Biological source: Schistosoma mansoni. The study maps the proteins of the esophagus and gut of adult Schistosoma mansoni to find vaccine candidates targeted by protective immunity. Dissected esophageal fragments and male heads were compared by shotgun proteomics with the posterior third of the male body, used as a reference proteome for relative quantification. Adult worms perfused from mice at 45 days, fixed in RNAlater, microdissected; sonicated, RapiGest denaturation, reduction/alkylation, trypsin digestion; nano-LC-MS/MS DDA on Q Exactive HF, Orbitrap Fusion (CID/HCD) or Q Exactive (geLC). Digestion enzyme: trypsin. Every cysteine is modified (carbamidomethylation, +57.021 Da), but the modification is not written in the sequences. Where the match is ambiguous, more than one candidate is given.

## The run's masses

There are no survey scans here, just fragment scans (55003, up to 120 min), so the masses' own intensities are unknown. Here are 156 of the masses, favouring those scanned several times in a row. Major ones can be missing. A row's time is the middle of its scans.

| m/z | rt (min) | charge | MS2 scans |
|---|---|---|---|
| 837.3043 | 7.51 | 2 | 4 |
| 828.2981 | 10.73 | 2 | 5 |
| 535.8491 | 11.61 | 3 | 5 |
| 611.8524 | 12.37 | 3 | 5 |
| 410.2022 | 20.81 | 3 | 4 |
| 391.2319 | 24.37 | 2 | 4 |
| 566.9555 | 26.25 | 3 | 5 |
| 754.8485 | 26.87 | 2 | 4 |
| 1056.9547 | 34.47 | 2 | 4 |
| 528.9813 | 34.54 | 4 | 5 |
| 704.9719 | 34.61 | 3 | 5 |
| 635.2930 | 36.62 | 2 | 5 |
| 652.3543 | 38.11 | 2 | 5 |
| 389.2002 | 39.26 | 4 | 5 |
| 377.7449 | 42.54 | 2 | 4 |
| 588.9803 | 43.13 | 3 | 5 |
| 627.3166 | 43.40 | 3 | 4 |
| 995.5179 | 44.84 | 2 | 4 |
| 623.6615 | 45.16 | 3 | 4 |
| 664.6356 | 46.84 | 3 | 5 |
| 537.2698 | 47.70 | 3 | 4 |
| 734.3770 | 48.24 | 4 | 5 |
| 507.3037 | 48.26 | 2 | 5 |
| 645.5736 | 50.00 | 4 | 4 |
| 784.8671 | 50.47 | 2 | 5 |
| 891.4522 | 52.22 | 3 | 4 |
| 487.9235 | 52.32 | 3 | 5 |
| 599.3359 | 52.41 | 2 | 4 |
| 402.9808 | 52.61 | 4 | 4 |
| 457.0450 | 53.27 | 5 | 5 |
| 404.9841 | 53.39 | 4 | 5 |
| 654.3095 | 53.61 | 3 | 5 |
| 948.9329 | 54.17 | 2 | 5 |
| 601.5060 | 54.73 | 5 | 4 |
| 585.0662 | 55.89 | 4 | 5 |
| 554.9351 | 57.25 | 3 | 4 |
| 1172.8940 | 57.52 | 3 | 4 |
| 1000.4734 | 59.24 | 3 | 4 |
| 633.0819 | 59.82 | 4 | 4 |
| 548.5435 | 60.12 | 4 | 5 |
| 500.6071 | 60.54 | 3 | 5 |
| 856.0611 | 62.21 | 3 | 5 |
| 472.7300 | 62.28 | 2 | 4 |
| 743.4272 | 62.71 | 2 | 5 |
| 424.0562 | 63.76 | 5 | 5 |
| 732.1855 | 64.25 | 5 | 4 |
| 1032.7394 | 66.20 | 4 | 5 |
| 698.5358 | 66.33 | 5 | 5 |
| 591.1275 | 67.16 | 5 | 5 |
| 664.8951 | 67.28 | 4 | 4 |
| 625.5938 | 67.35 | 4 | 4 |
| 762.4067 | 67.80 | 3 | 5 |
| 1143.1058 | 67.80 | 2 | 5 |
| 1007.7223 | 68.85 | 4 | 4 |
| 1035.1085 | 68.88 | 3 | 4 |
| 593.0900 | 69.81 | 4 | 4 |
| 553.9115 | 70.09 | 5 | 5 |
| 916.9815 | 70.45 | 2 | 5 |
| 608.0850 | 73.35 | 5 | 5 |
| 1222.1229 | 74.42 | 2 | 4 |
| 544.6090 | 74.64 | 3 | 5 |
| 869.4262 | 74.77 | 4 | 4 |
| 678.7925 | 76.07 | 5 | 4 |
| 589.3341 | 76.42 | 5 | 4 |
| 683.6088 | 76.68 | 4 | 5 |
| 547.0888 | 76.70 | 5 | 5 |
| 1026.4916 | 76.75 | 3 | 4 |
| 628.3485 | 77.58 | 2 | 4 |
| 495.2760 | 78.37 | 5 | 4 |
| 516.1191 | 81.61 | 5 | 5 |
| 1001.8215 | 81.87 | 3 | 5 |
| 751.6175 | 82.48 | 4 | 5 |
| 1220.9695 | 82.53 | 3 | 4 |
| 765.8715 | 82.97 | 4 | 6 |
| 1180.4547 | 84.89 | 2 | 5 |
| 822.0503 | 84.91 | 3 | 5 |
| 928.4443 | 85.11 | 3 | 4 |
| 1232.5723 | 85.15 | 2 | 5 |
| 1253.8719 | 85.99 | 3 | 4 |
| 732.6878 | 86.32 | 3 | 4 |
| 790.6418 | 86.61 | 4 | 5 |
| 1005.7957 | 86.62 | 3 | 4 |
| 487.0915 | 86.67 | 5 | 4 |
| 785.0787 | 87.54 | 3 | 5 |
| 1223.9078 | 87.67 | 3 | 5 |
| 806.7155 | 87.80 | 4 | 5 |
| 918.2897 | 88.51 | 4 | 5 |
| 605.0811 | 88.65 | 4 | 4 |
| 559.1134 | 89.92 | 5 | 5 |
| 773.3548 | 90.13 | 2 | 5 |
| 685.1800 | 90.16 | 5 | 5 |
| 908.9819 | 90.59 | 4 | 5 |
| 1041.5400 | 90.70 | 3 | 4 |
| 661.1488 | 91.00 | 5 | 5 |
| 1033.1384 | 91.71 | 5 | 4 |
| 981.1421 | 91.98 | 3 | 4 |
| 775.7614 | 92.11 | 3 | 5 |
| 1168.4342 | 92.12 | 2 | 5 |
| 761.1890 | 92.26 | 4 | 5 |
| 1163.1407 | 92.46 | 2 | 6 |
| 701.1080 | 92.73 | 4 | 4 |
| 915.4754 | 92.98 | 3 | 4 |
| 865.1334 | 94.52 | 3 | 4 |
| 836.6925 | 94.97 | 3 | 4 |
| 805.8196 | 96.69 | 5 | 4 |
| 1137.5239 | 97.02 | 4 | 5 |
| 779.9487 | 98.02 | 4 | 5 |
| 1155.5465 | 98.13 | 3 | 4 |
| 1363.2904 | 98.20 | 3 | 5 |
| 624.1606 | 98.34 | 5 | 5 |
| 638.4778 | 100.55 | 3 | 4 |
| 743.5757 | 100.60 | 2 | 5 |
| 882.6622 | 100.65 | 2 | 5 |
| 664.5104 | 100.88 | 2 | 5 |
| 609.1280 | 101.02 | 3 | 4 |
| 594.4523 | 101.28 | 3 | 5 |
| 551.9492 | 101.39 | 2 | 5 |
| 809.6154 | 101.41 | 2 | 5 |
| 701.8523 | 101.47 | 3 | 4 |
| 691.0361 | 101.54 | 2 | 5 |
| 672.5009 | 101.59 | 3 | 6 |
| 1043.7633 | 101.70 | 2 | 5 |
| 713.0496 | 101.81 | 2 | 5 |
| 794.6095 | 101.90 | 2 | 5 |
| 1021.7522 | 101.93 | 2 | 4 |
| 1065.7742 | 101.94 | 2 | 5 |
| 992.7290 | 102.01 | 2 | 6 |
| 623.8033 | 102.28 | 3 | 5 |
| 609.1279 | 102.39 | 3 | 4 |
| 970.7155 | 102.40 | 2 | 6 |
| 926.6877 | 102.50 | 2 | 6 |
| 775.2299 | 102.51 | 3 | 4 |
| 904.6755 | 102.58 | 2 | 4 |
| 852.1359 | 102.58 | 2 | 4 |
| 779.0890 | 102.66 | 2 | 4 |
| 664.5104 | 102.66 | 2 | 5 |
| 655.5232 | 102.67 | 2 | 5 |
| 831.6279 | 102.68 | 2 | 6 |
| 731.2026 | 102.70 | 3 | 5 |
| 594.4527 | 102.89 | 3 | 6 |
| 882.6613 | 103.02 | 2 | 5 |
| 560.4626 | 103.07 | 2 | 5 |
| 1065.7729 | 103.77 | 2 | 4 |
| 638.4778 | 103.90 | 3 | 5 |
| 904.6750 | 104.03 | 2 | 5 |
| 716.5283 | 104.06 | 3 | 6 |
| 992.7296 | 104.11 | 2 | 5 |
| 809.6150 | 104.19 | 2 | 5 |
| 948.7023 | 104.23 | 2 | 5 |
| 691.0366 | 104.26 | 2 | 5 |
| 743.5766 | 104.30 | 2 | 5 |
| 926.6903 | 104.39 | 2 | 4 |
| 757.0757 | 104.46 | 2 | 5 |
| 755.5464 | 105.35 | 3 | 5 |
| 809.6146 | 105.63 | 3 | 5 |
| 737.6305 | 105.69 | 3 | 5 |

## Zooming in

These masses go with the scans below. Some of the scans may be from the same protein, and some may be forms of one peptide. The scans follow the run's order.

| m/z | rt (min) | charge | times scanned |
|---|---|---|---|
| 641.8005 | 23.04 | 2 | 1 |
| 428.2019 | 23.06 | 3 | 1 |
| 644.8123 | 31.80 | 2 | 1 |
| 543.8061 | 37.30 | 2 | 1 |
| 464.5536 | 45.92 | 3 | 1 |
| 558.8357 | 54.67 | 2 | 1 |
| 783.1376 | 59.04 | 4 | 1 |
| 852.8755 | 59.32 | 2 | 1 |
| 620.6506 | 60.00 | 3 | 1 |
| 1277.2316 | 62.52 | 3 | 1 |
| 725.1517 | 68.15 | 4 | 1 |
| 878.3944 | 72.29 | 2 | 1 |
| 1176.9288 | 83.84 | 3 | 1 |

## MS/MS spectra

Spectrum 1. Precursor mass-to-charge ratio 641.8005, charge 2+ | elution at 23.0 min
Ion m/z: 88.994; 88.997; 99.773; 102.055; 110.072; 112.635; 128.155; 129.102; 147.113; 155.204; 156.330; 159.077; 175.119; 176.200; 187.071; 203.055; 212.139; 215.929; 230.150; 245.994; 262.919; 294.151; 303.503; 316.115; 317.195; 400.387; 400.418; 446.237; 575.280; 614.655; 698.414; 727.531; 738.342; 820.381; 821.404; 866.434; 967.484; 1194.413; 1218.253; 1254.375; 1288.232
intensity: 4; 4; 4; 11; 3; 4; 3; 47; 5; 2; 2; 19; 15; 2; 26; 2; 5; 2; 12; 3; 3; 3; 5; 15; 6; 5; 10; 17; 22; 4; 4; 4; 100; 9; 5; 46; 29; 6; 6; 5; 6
Fragment matches: imm E at 102.06 | a2 at 159.08 | y1 at 175.12 | b2 at 187.07 | int(TK-H2O) at 212.14 | int(TK) at 230.15 | b3 at 316.12 | y3 at 317.20 | y4 at 446.24 | y5 at 575.28 | y6 at 738.34 | y7 at 866.43 | y8 at 967.48
Proposed peptide: DAETKYEEAAR - 99%
Source protein: Tropomyosin II isoform 3 (G4VN78)

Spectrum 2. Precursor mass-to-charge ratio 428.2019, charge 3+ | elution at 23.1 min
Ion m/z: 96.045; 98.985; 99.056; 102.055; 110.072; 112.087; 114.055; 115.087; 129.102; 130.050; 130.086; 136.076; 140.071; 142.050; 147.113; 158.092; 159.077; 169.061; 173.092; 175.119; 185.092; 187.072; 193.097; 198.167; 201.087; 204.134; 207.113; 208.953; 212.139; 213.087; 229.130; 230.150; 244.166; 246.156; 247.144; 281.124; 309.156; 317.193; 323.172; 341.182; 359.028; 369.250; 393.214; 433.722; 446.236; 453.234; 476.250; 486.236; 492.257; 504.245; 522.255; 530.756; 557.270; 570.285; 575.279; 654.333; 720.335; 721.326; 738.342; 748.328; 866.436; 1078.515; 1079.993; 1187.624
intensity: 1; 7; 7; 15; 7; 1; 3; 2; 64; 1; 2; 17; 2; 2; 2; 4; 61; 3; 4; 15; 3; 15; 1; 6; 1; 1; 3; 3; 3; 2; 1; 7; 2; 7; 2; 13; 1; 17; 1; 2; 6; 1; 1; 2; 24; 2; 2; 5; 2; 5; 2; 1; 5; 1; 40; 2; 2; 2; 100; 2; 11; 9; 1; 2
The same neutral mass as scan 1, at another charge and at about the same time. Shared peaks include scan 1's b2, y1, y3, y4, y5, y6 and y7.
Fragment matches: imm E at 102.06 | imm R-NH3 at 112.09 | imm Y at 136.08 | y1-NH3 at 158.09 | a2 at 159.08 | b2-H2O at 169.06 | int(AE-CO) at 173.09 | y1 at 175.12 | b2 at 187.07 | int(AE) at 201.09 | int(TK-H2O) at 212.14 | y2-NH3 at 229.13 | int(TK) at 230.15 | y2 at 246.16 | y3 at 317.19 | int(TKY) at 393.21 | y7++ at 433.72 | y4 at 446.24 | int(ETKY) at 522.26 | y5-H2O at 557.27 | y5 at 575.28 | y6-H2O at 720.34 | y6 at 738.34 | y7 at 866.44 | y9-H2O at 1078.52
Proposed peptide: DAETKYEEAAR - 99%
Source protein: Tropomyosin II isoform 3 (G4VN78)

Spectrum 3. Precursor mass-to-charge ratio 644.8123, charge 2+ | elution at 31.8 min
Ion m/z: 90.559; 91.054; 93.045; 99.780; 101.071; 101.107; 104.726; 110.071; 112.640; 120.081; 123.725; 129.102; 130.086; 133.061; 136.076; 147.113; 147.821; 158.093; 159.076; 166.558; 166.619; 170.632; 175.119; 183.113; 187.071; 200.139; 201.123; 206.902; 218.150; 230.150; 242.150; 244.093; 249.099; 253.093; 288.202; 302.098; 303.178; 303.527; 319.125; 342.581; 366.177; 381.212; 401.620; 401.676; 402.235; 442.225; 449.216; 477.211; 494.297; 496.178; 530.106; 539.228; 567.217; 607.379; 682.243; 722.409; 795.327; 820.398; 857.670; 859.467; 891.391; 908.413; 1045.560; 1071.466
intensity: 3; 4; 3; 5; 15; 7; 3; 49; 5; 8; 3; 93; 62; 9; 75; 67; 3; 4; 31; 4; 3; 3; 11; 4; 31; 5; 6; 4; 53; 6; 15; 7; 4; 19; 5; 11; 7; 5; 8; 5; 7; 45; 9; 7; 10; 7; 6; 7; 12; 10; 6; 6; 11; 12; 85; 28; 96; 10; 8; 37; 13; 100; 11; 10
Fragment matches: imm Q at 101.07 | imm K at 101.11 | imm H at 110.07 | y1-H2O at 129.10 | y1-NH3 at 130.09 | imm Y at 136.08 | y1 at 147.11 | a2 at 159.08 | b2 at 187.07 | y2-H2O at 200.14 | y2-NH3 at 201.12 | y2 at 218.15 | int(DQ) at 244.09 | int(HD) at 253.09 | b3 at 302.10 | int(HDI) at 366.18 | y3 at 381.21 | y4 at 494.30 | int(DQHD) at 496.18 | b5 at 567.22 | y5 at 607.38 | b6 at 682.24 | y6 at 722.41 | b7 at 795.33 | y7 at 859.47 | b8-NH3 at 891.39 | b8 at 908.41 | b9 at 1071.47
Proposed peptide: DADQHDILYAK - 99%
Source protein: Kinesin light chain (A0A3Q0KB93)

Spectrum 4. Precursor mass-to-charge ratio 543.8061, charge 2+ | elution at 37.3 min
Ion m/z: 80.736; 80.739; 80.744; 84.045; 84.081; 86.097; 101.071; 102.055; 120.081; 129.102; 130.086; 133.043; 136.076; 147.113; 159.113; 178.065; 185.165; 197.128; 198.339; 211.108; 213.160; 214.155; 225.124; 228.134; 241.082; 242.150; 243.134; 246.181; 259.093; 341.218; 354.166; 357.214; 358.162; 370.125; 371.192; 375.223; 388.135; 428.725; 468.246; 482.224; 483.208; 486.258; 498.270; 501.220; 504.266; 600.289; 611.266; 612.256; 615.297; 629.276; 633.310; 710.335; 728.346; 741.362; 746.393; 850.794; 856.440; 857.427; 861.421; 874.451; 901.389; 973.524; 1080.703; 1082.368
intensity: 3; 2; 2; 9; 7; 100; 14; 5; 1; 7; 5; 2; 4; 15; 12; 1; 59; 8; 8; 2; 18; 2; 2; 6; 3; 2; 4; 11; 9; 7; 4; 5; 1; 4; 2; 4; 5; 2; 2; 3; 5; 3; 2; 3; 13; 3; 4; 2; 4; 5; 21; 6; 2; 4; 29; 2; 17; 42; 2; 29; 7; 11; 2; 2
Fragment matches: imm E-H2O at 84.05 | imm K-NH3 at 84.08 | imm L/I at 86.10 | imm Q at 101.07 | imm E at 102.06 | y1-H2O at 129.10 | y1-NH3 at 130.09 | y1 at 147.11 | a2 at 185.17 | b2 at 213.16 | int(QL-CO) at 214.16 | int(LE-H2O) at 225.12 | int(VQ) at 228.13 | int(EE-H2O) at 241.08 | int(QL) at 242.15 | int(LE) at 243.13 | y2 at 246.18 | int(EE) at 259.09 | b3 at 341.22 | y3-H2O at 357.21 | int(EEV) at 358.16 | int(EEE-H2O) at 370.13 | int(QLE) at 371.19 | y3 at 375.22 | int(EEE) at 388.14 | y7-H2O++ at 428.73 | y4-H2O at 486.26 | int(LEEE) at 501.22 | y4 at 504.27 | y5-H2O at 615.30 | y5 at 633.31 | y6 at 746.39 | y7-H2O at 856.44 | y7-NH3 at 857.43 | y7 at 874.45 | y8 at 973.52
Proposed peptide: IVQLEEEVK - 99%
Source protein: Kinesin light chain (A0A3Q0KB93)

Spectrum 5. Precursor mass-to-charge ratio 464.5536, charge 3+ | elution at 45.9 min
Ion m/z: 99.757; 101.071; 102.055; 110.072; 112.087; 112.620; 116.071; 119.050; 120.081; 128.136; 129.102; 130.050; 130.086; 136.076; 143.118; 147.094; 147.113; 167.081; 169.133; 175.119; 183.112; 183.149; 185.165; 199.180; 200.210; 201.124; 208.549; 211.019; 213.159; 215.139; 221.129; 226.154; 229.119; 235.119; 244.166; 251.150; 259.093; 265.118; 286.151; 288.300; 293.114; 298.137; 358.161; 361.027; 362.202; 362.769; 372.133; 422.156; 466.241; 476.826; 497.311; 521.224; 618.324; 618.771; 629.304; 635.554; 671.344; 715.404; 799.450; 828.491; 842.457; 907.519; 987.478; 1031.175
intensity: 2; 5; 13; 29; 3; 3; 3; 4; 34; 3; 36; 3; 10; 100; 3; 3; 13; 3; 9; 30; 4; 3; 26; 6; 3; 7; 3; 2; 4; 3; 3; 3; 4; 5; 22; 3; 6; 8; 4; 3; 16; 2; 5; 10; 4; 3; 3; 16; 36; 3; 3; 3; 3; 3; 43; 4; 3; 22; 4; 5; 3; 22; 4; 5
Fragment matches: imm Q at 101.07 | imm E at 102.06 | imm R-NH3 at 112.09 | imm Y at 136.08 | y1 at 175.12 | a2 at 265.12 | y2-NH3 at 286.15 | b2 at 293.11 | int(EEV) at 358.16 | b3 at 422.16 | y3 at 466.24 | b4 at 521.22 | y4 at 629.30
Proposed peptide: YEEVELYYQR - 99%
Source protein: Kinesin light chain (A0A3Q0KB93)

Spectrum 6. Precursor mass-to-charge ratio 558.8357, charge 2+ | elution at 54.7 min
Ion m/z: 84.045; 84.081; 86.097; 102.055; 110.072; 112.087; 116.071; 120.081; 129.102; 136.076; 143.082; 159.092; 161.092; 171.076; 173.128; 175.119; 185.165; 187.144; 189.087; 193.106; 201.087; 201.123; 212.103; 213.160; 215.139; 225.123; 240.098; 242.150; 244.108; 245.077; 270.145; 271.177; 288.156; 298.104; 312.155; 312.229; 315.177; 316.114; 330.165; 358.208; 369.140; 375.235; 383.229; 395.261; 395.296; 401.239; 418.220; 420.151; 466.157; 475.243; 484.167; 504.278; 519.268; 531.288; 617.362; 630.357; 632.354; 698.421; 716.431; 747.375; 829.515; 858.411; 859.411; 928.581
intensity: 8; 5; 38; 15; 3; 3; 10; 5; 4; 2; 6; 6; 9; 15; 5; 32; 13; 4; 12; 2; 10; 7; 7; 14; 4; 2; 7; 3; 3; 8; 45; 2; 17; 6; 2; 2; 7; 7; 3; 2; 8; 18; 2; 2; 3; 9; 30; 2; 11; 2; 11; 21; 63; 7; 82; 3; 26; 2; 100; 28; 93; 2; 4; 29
Fragment matches: imm E-H2O at 84.05 | imm L/I at 86.10 | imm E at 102.06 | imm R-NH3 at 112.09 | a2 at 161.09 | b2-H2O at 171.08 | int(TV-CO) at 173.13 | y1 at 175.12 | int(VL-CO) at 185.17 | b2 at 189.09 | int(TV) at 201.12 | int(VL) at 213.16 | b3-H2O at 270.15 | y2-NH3 at 271.18 | b3 at 288.16 | int(LES-H2O) at 312.16 | int(VLV) at 312.23 | int(LES) at 330.17 | y3-NH3 at 358.21 | y3 at 375.24 | b4-H2O at 383.23 | b4 at 401.24 | y4 at 504.28 | y5 at 617.36 | y6-H2O at 698.42 | y6 at 716.43 | y7 at 829.52 | y8 at 928.58
Proposed peptide: STVLVLESLR - 99%
Source protein: Kinesin light chain (A0A3Q0KB93)

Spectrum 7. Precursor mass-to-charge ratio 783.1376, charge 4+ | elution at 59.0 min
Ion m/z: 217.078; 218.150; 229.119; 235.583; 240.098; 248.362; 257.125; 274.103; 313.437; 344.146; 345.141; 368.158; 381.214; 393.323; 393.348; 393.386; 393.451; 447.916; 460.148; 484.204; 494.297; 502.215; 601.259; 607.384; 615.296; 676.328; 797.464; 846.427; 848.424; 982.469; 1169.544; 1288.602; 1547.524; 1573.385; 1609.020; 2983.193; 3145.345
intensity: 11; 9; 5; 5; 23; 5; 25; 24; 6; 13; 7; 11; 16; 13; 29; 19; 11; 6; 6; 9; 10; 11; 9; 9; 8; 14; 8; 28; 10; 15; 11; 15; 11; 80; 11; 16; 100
Relative to scan 3, this peptide measures about 1840.91 Da heavier. Shared peaks include scan 3's y2, y3, y4 and y5.
Fragment matches: y2 at 218.15 | b3 at 345.14 | y3 at 381.21 | y4 at 494.30 | b5 at 601.26 | y5 at 607.38 | y11 at 1288.60
Proposed peptide: SEQQQISADLDLIANSKDADQHDILYAK - 90%
Source protein: Kinesin light chain (A0A3Q0KB93)

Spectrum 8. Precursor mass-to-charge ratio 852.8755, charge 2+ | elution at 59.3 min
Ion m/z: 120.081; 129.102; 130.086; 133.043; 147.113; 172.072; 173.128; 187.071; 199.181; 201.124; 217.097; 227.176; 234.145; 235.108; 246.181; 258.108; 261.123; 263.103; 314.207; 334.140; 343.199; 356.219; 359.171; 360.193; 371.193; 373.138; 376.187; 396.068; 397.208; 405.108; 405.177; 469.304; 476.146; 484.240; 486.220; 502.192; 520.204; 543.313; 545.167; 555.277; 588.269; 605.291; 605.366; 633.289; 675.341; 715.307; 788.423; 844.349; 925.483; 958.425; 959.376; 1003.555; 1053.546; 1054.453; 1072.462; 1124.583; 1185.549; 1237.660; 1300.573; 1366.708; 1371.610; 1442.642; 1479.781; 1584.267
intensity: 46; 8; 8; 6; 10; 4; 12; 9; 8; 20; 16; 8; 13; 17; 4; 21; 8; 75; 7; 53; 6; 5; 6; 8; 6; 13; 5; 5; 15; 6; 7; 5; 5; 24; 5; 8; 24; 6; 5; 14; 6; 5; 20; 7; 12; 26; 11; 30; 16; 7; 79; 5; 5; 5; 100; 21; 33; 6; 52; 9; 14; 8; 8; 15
Fragment matches: imm F at 120.08 | y1-H2O at 129.10 | y1-NH3 at 130.09 | imm C(cam) at 133.04 | y1 at 147.11 | int(DA) at 187.07 | y2 at 234.15 | a2 at 235.11 | int(DAA) at 258.11 | b2 at 263.10 | b3 at 334.14 | int(AADI) at 371.19 | int(DAAD) at 373.14 | y3 at 397.21 | int(DEC) at 405.11 | b4 at 405.18 | int(DECA) at 476.15 | y4 at 484.24 | b5-H2O at 502.19 | b5 at 520.20 | y5 at 555.28 | a6 at 605.29 | b6 at 633.29 | y6 at 715.31 | y7 at 844.35 | y8 at 959.38 | y9-H2O at 1054.45 | y9 at 1072.46 | y10 at 1185.55 | y11 at 1300.57 | y12 at 1371.61 | y13 at 1442.64
Proposed peptide: FDAADIIDECASYSK - 99%
Source protein: Kinesin light chain (A0A3Q0KB93)
Likely also present: LILEIAQHLGENTVR/2 at m/z 853.48, with b2 at 227.18 | b4 at 469.30 | y6 at 675.34 | y7 at 788.42 | y8 at 925.48 | y9 at 1053.55 | y10 at 1124.58 | y11 at 1237.66 | y12 at 1366.71

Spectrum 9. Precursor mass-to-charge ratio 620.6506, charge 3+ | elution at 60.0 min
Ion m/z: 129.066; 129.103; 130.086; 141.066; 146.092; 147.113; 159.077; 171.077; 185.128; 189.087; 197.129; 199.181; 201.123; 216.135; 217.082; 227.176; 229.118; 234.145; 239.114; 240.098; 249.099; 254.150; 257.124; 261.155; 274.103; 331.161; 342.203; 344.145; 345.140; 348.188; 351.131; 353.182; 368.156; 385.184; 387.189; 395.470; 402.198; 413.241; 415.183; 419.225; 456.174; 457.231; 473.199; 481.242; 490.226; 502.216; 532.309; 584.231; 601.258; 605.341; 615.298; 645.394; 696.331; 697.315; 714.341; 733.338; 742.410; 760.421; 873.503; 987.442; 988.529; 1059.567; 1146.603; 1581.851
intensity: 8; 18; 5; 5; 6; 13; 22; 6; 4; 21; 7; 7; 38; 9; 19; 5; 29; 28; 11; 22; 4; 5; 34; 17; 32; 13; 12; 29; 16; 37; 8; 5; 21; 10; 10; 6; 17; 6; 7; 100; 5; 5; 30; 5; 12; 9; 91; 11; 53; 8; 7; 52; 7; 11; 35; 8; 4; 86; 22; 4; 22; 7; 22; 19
Fragment matches: y1-H2O at 129.10 | y1-NH3 at 130.09 | int(SA-H2O) at 141.07 | y1 at 147.11 | int(SA) at 159.08 | int(IA) at 185.13 | a2 at 189.09 | int(LI-CO) at 199.18 | int(IS) at 201.12 | y2-H2O at 216.14 | b2 at 217.08 | int(LI) at 227.18 | int(DL) at 229.12 | y2 at 234.15 | int(QQ) at 257.12 | int(SAD) at 274.10 | y3-NH3 at 331.16 | int(LDL) at 342.20 | int(DLD) at 344.15 | b3 at 345.14 | y3 at 348.19 | int(QQQ) at 385.18 | int(ISAD) at 387.19 | y4-NH3 at 402.20 | int(DLIA) at 413.24 | int(ADLD) at 415.18 | y4 at 419.23 | b4-NH3 at 456.17 | int(DLDL) at 457.23 | b4 at 473.20 | y5 at 532.31 | b5-NH3 at 584.23 | b5 at 601.26 | y6 at 645.39 | b6-H2O at 696.33 | b6-NH3 at 697.32 | b6 at 714.34 | y7-H2O at 742.41 | y7 at 760.42 | y8 at 873.50 | b9 at 987.44 | y9 at 988.53 | y10 at 1059.57 | y11 at 1146.60
Proposed peptide: SEQQQISADLDLIANSK - 99%
Source protein: Kinesin light chain (A0A3Q0KB93)

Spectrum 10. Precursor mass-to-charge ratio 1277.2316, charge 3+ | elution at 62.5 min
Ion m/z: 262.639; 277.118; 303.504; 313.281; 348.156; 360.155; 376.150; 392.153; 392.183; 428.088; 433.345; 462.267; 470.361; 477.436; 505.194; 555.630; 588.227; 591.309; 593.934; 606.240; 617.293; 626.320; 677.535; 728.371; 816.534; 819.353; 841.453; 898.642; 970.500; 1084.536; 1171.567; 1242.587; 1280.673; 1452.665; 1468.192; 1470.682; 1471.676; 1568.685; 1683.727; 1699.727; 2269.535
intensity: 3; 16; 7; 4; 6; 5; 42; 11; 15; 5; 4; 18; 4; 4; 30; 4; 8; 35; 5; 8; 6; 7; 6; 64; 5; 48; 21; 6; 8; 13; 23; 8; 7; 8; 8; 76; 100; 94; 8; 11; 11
Fragment matches: none
Proposed peptide: unknown

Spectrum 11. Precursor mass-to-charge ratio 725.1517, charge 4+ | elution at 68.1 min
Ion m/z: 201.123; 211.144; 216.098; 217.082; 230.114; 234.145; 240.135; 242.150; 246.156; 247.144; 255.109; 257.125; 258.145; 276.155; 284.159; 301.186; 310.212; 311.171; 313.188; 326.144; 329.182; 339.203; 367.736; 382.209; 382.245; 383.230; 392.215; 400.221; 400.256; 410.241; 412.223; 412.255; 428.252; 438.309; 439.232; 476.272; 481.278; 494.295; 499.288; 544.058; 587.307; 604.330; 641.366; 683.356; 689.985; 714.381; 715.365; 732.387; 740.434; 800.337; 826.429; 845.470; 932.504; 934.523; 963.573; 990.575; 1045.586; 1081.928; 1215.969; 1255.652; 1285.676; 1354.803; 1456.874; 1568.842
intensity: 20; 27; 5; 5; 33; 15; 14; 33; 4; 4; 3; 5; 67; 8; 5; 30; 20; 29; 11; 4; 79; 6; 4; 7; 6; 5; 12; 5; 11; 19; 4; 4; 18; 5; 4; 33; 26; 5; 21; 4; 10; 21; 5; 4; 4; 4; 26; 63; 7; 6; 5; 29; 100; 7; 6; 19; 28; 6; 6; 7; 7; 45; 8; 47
Fragment matches: int(VT) at 201.12 | int(PL) at 211.14 | int(SQ) at 216.10 | int(TD) at 217.08 | b3-H2O at 240.14 | int(QL) at 242.15 | int(QQ) at 257.13 | b3 at 258.15 | y2 at 276.16 | a4 at 301.19 | int(PLV) at 310.21 | b4-H2O at 311.17 | int(AAVA) at 313.19 | b4 at 329.18 | a5 at 400.26 | b5-H2O at 410.24 | b5 at 428.25 | int(KPLV) at 438.31 | y4 at 476.27 | b6-H2O at 481.28 | b6 at 499.29 | y5-NH3 at 587.31 | y5 at 604.33 | y6-H2O at 714.38 | y6-NH3 at 715.37 | y6 at 732.39 | y7 at 845.47 | y8 at 932.50 | y9 at 1045.59 | y12 at 1354.80
Proposed peptide: SVAAVAVTDSEGSQLKPLVISIQQSIEK - 90%
Source protein: Ribonucloprotein (G4LXZ2)
Likely also present: TAGVVFGSPIQKHIVFFLSK/3 at m/z 725.75, with b3 at 230.11 | y2 at 234.15 | y4 at 494.30 | y5 at 641.37 | y6 at 740.43 | y8 at 990.58 | y12 at 1456.87

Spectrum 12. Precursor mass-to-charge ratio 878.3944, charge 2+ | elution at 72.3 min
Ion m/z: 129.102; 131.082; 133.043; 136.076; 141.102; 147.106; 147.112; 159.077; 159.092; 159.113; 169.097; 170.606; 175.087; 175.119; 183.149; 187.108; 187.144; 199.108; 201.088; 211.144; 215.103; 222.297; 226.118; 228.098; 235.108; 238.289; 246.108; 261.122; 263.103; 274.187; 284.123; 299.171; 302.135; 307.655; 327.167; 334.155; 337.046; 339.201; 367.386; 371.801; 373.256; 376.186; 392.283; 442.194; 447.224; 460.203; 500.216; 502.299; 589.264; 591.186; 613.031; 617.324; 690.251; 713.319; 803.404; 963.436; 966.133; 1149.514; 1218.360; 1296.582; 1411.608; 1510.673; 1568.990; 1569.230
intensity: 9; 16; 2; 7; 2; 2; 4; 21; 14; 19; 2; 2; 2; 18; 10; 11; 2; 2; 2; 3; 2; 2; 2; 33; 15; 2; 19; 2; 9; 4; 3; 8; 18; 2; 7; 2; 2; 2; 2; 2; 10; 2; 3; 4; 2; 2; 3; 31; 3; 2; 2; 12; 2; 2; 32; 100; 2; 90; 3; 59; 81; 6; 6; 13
Fragment matches: a2 at 131.08 | imm C(cam) at 133.04 | b2 at 159.08 | imm W at 159.09 | int(SV-CO) at 159.11 | int(SV-H2O) at 169.10 | y1 at 175.12 | int(SV) at 187.11 | int(VD) at 215.10 | b3-H2O at 228.10 | int(DF-CO) at 235.11 | b3 at 246.11 | int(DF) at 263.10 | y2 at 274.19 | int(SVD-H2O) at 284.12 | int(SVD) at 302.14 | b4-H2O at 327.17 | int(FW) at 334.16 | y3 at 373.26 | b5-H2O at 442.19 | b5 at 460.20 | y4 at 502.30 | b6-H2O at 589.26 | int(CWDE) at 591.19 | y5 at 617.32 | y6 at 803.40 | y7 at 963.44 | y8 at 1149.51 | y9 at 1296.58 | y10 at 1411.61 | y11 at 1510.67
Proposed peptide: SASVDFWCWDEVVR - 99%
Source protein: Kinesin light chain (A0A3Q0KB93)

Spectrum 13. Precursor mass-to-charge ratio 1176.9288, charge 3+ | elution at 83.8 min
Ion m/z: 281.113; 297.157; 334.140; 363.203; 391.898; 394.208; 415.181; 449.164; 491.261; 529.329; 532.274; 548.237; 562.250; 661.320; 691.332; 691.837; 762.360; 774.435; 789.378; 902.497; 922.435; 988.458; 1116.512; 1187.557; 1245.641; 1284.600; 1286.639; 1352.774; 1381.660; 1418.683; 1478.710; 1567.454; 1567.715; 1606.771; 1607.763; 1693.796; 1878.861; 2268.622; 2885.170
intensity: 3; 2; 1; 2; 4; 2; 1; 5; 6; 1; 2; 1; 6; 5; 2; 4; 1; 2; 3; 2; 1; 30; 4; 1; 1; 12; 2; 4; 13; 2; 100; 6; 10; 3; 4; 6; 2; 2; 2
Fragment matches: none
Proposed peptide: no peptide assigned

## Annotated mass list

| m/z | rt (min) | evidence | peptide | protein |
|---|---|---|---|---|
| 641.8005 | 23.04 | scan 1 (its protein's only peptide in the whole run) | DAETKYEEAAR | Tropomyosin II isoform 3 (G4VN78) (rests on one peptide) |
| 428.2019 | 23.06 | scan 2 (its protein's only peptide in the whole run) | DAETKYEEAAR | Tropomyosin II isoform 3 (G4VN78) (rests on one peptide) |
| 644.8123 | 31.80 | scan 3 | DADQHDILYAK | Kinesin light chain (A0A3Q0KB93) |
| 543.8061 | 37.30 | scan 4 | IVQLEEEVK | Kinesin light chain (A0A3Q0KB93) |
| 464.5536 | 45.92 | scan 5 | YEEVELYYQR | Kinesin light chain (A0A3Q0KB93) |
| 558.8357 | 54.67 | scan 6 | STVLVLESLR | Kinesin light chain (A0A3Q0KB93) |
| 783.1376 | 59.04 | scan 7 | SEQQQISADLDLIANSKDADQHDILYAK | Kinesin light chain (A0A3Q0KB93) |
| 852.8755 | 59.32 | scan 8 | FDAADIIDECASYSK | Kinesin light chain (A0A3Q0KB93) |
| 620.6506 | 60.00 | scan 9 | SEQQQISADLDLIANSK | Kinesin light chain (A0A3Q0KB93) |
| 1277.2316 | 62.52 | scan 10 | not assigned | - |
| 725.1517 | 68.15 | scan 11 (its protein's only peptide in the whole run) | SVAAVAVTDSEGSQLKPLVISIQQSIEK | Ribonucloprotein (G4LXZ2) (rests on one peptide) |
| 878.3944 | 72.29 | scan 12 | SASVDFWCWDEVVR | Kinesin light chain (A0A3Q0KB93) |
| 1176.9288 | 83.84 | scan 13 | not assigned | - |

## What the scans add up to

- Scans 3, 4, 5, 6, 7, 8, 9 and 12: 8 peptides of Kinesin light chain (A0A3Q0KB93). These scans cover residues 8-21, 25-62, 134-142, 356-365 and 482-496 of its 517 residues.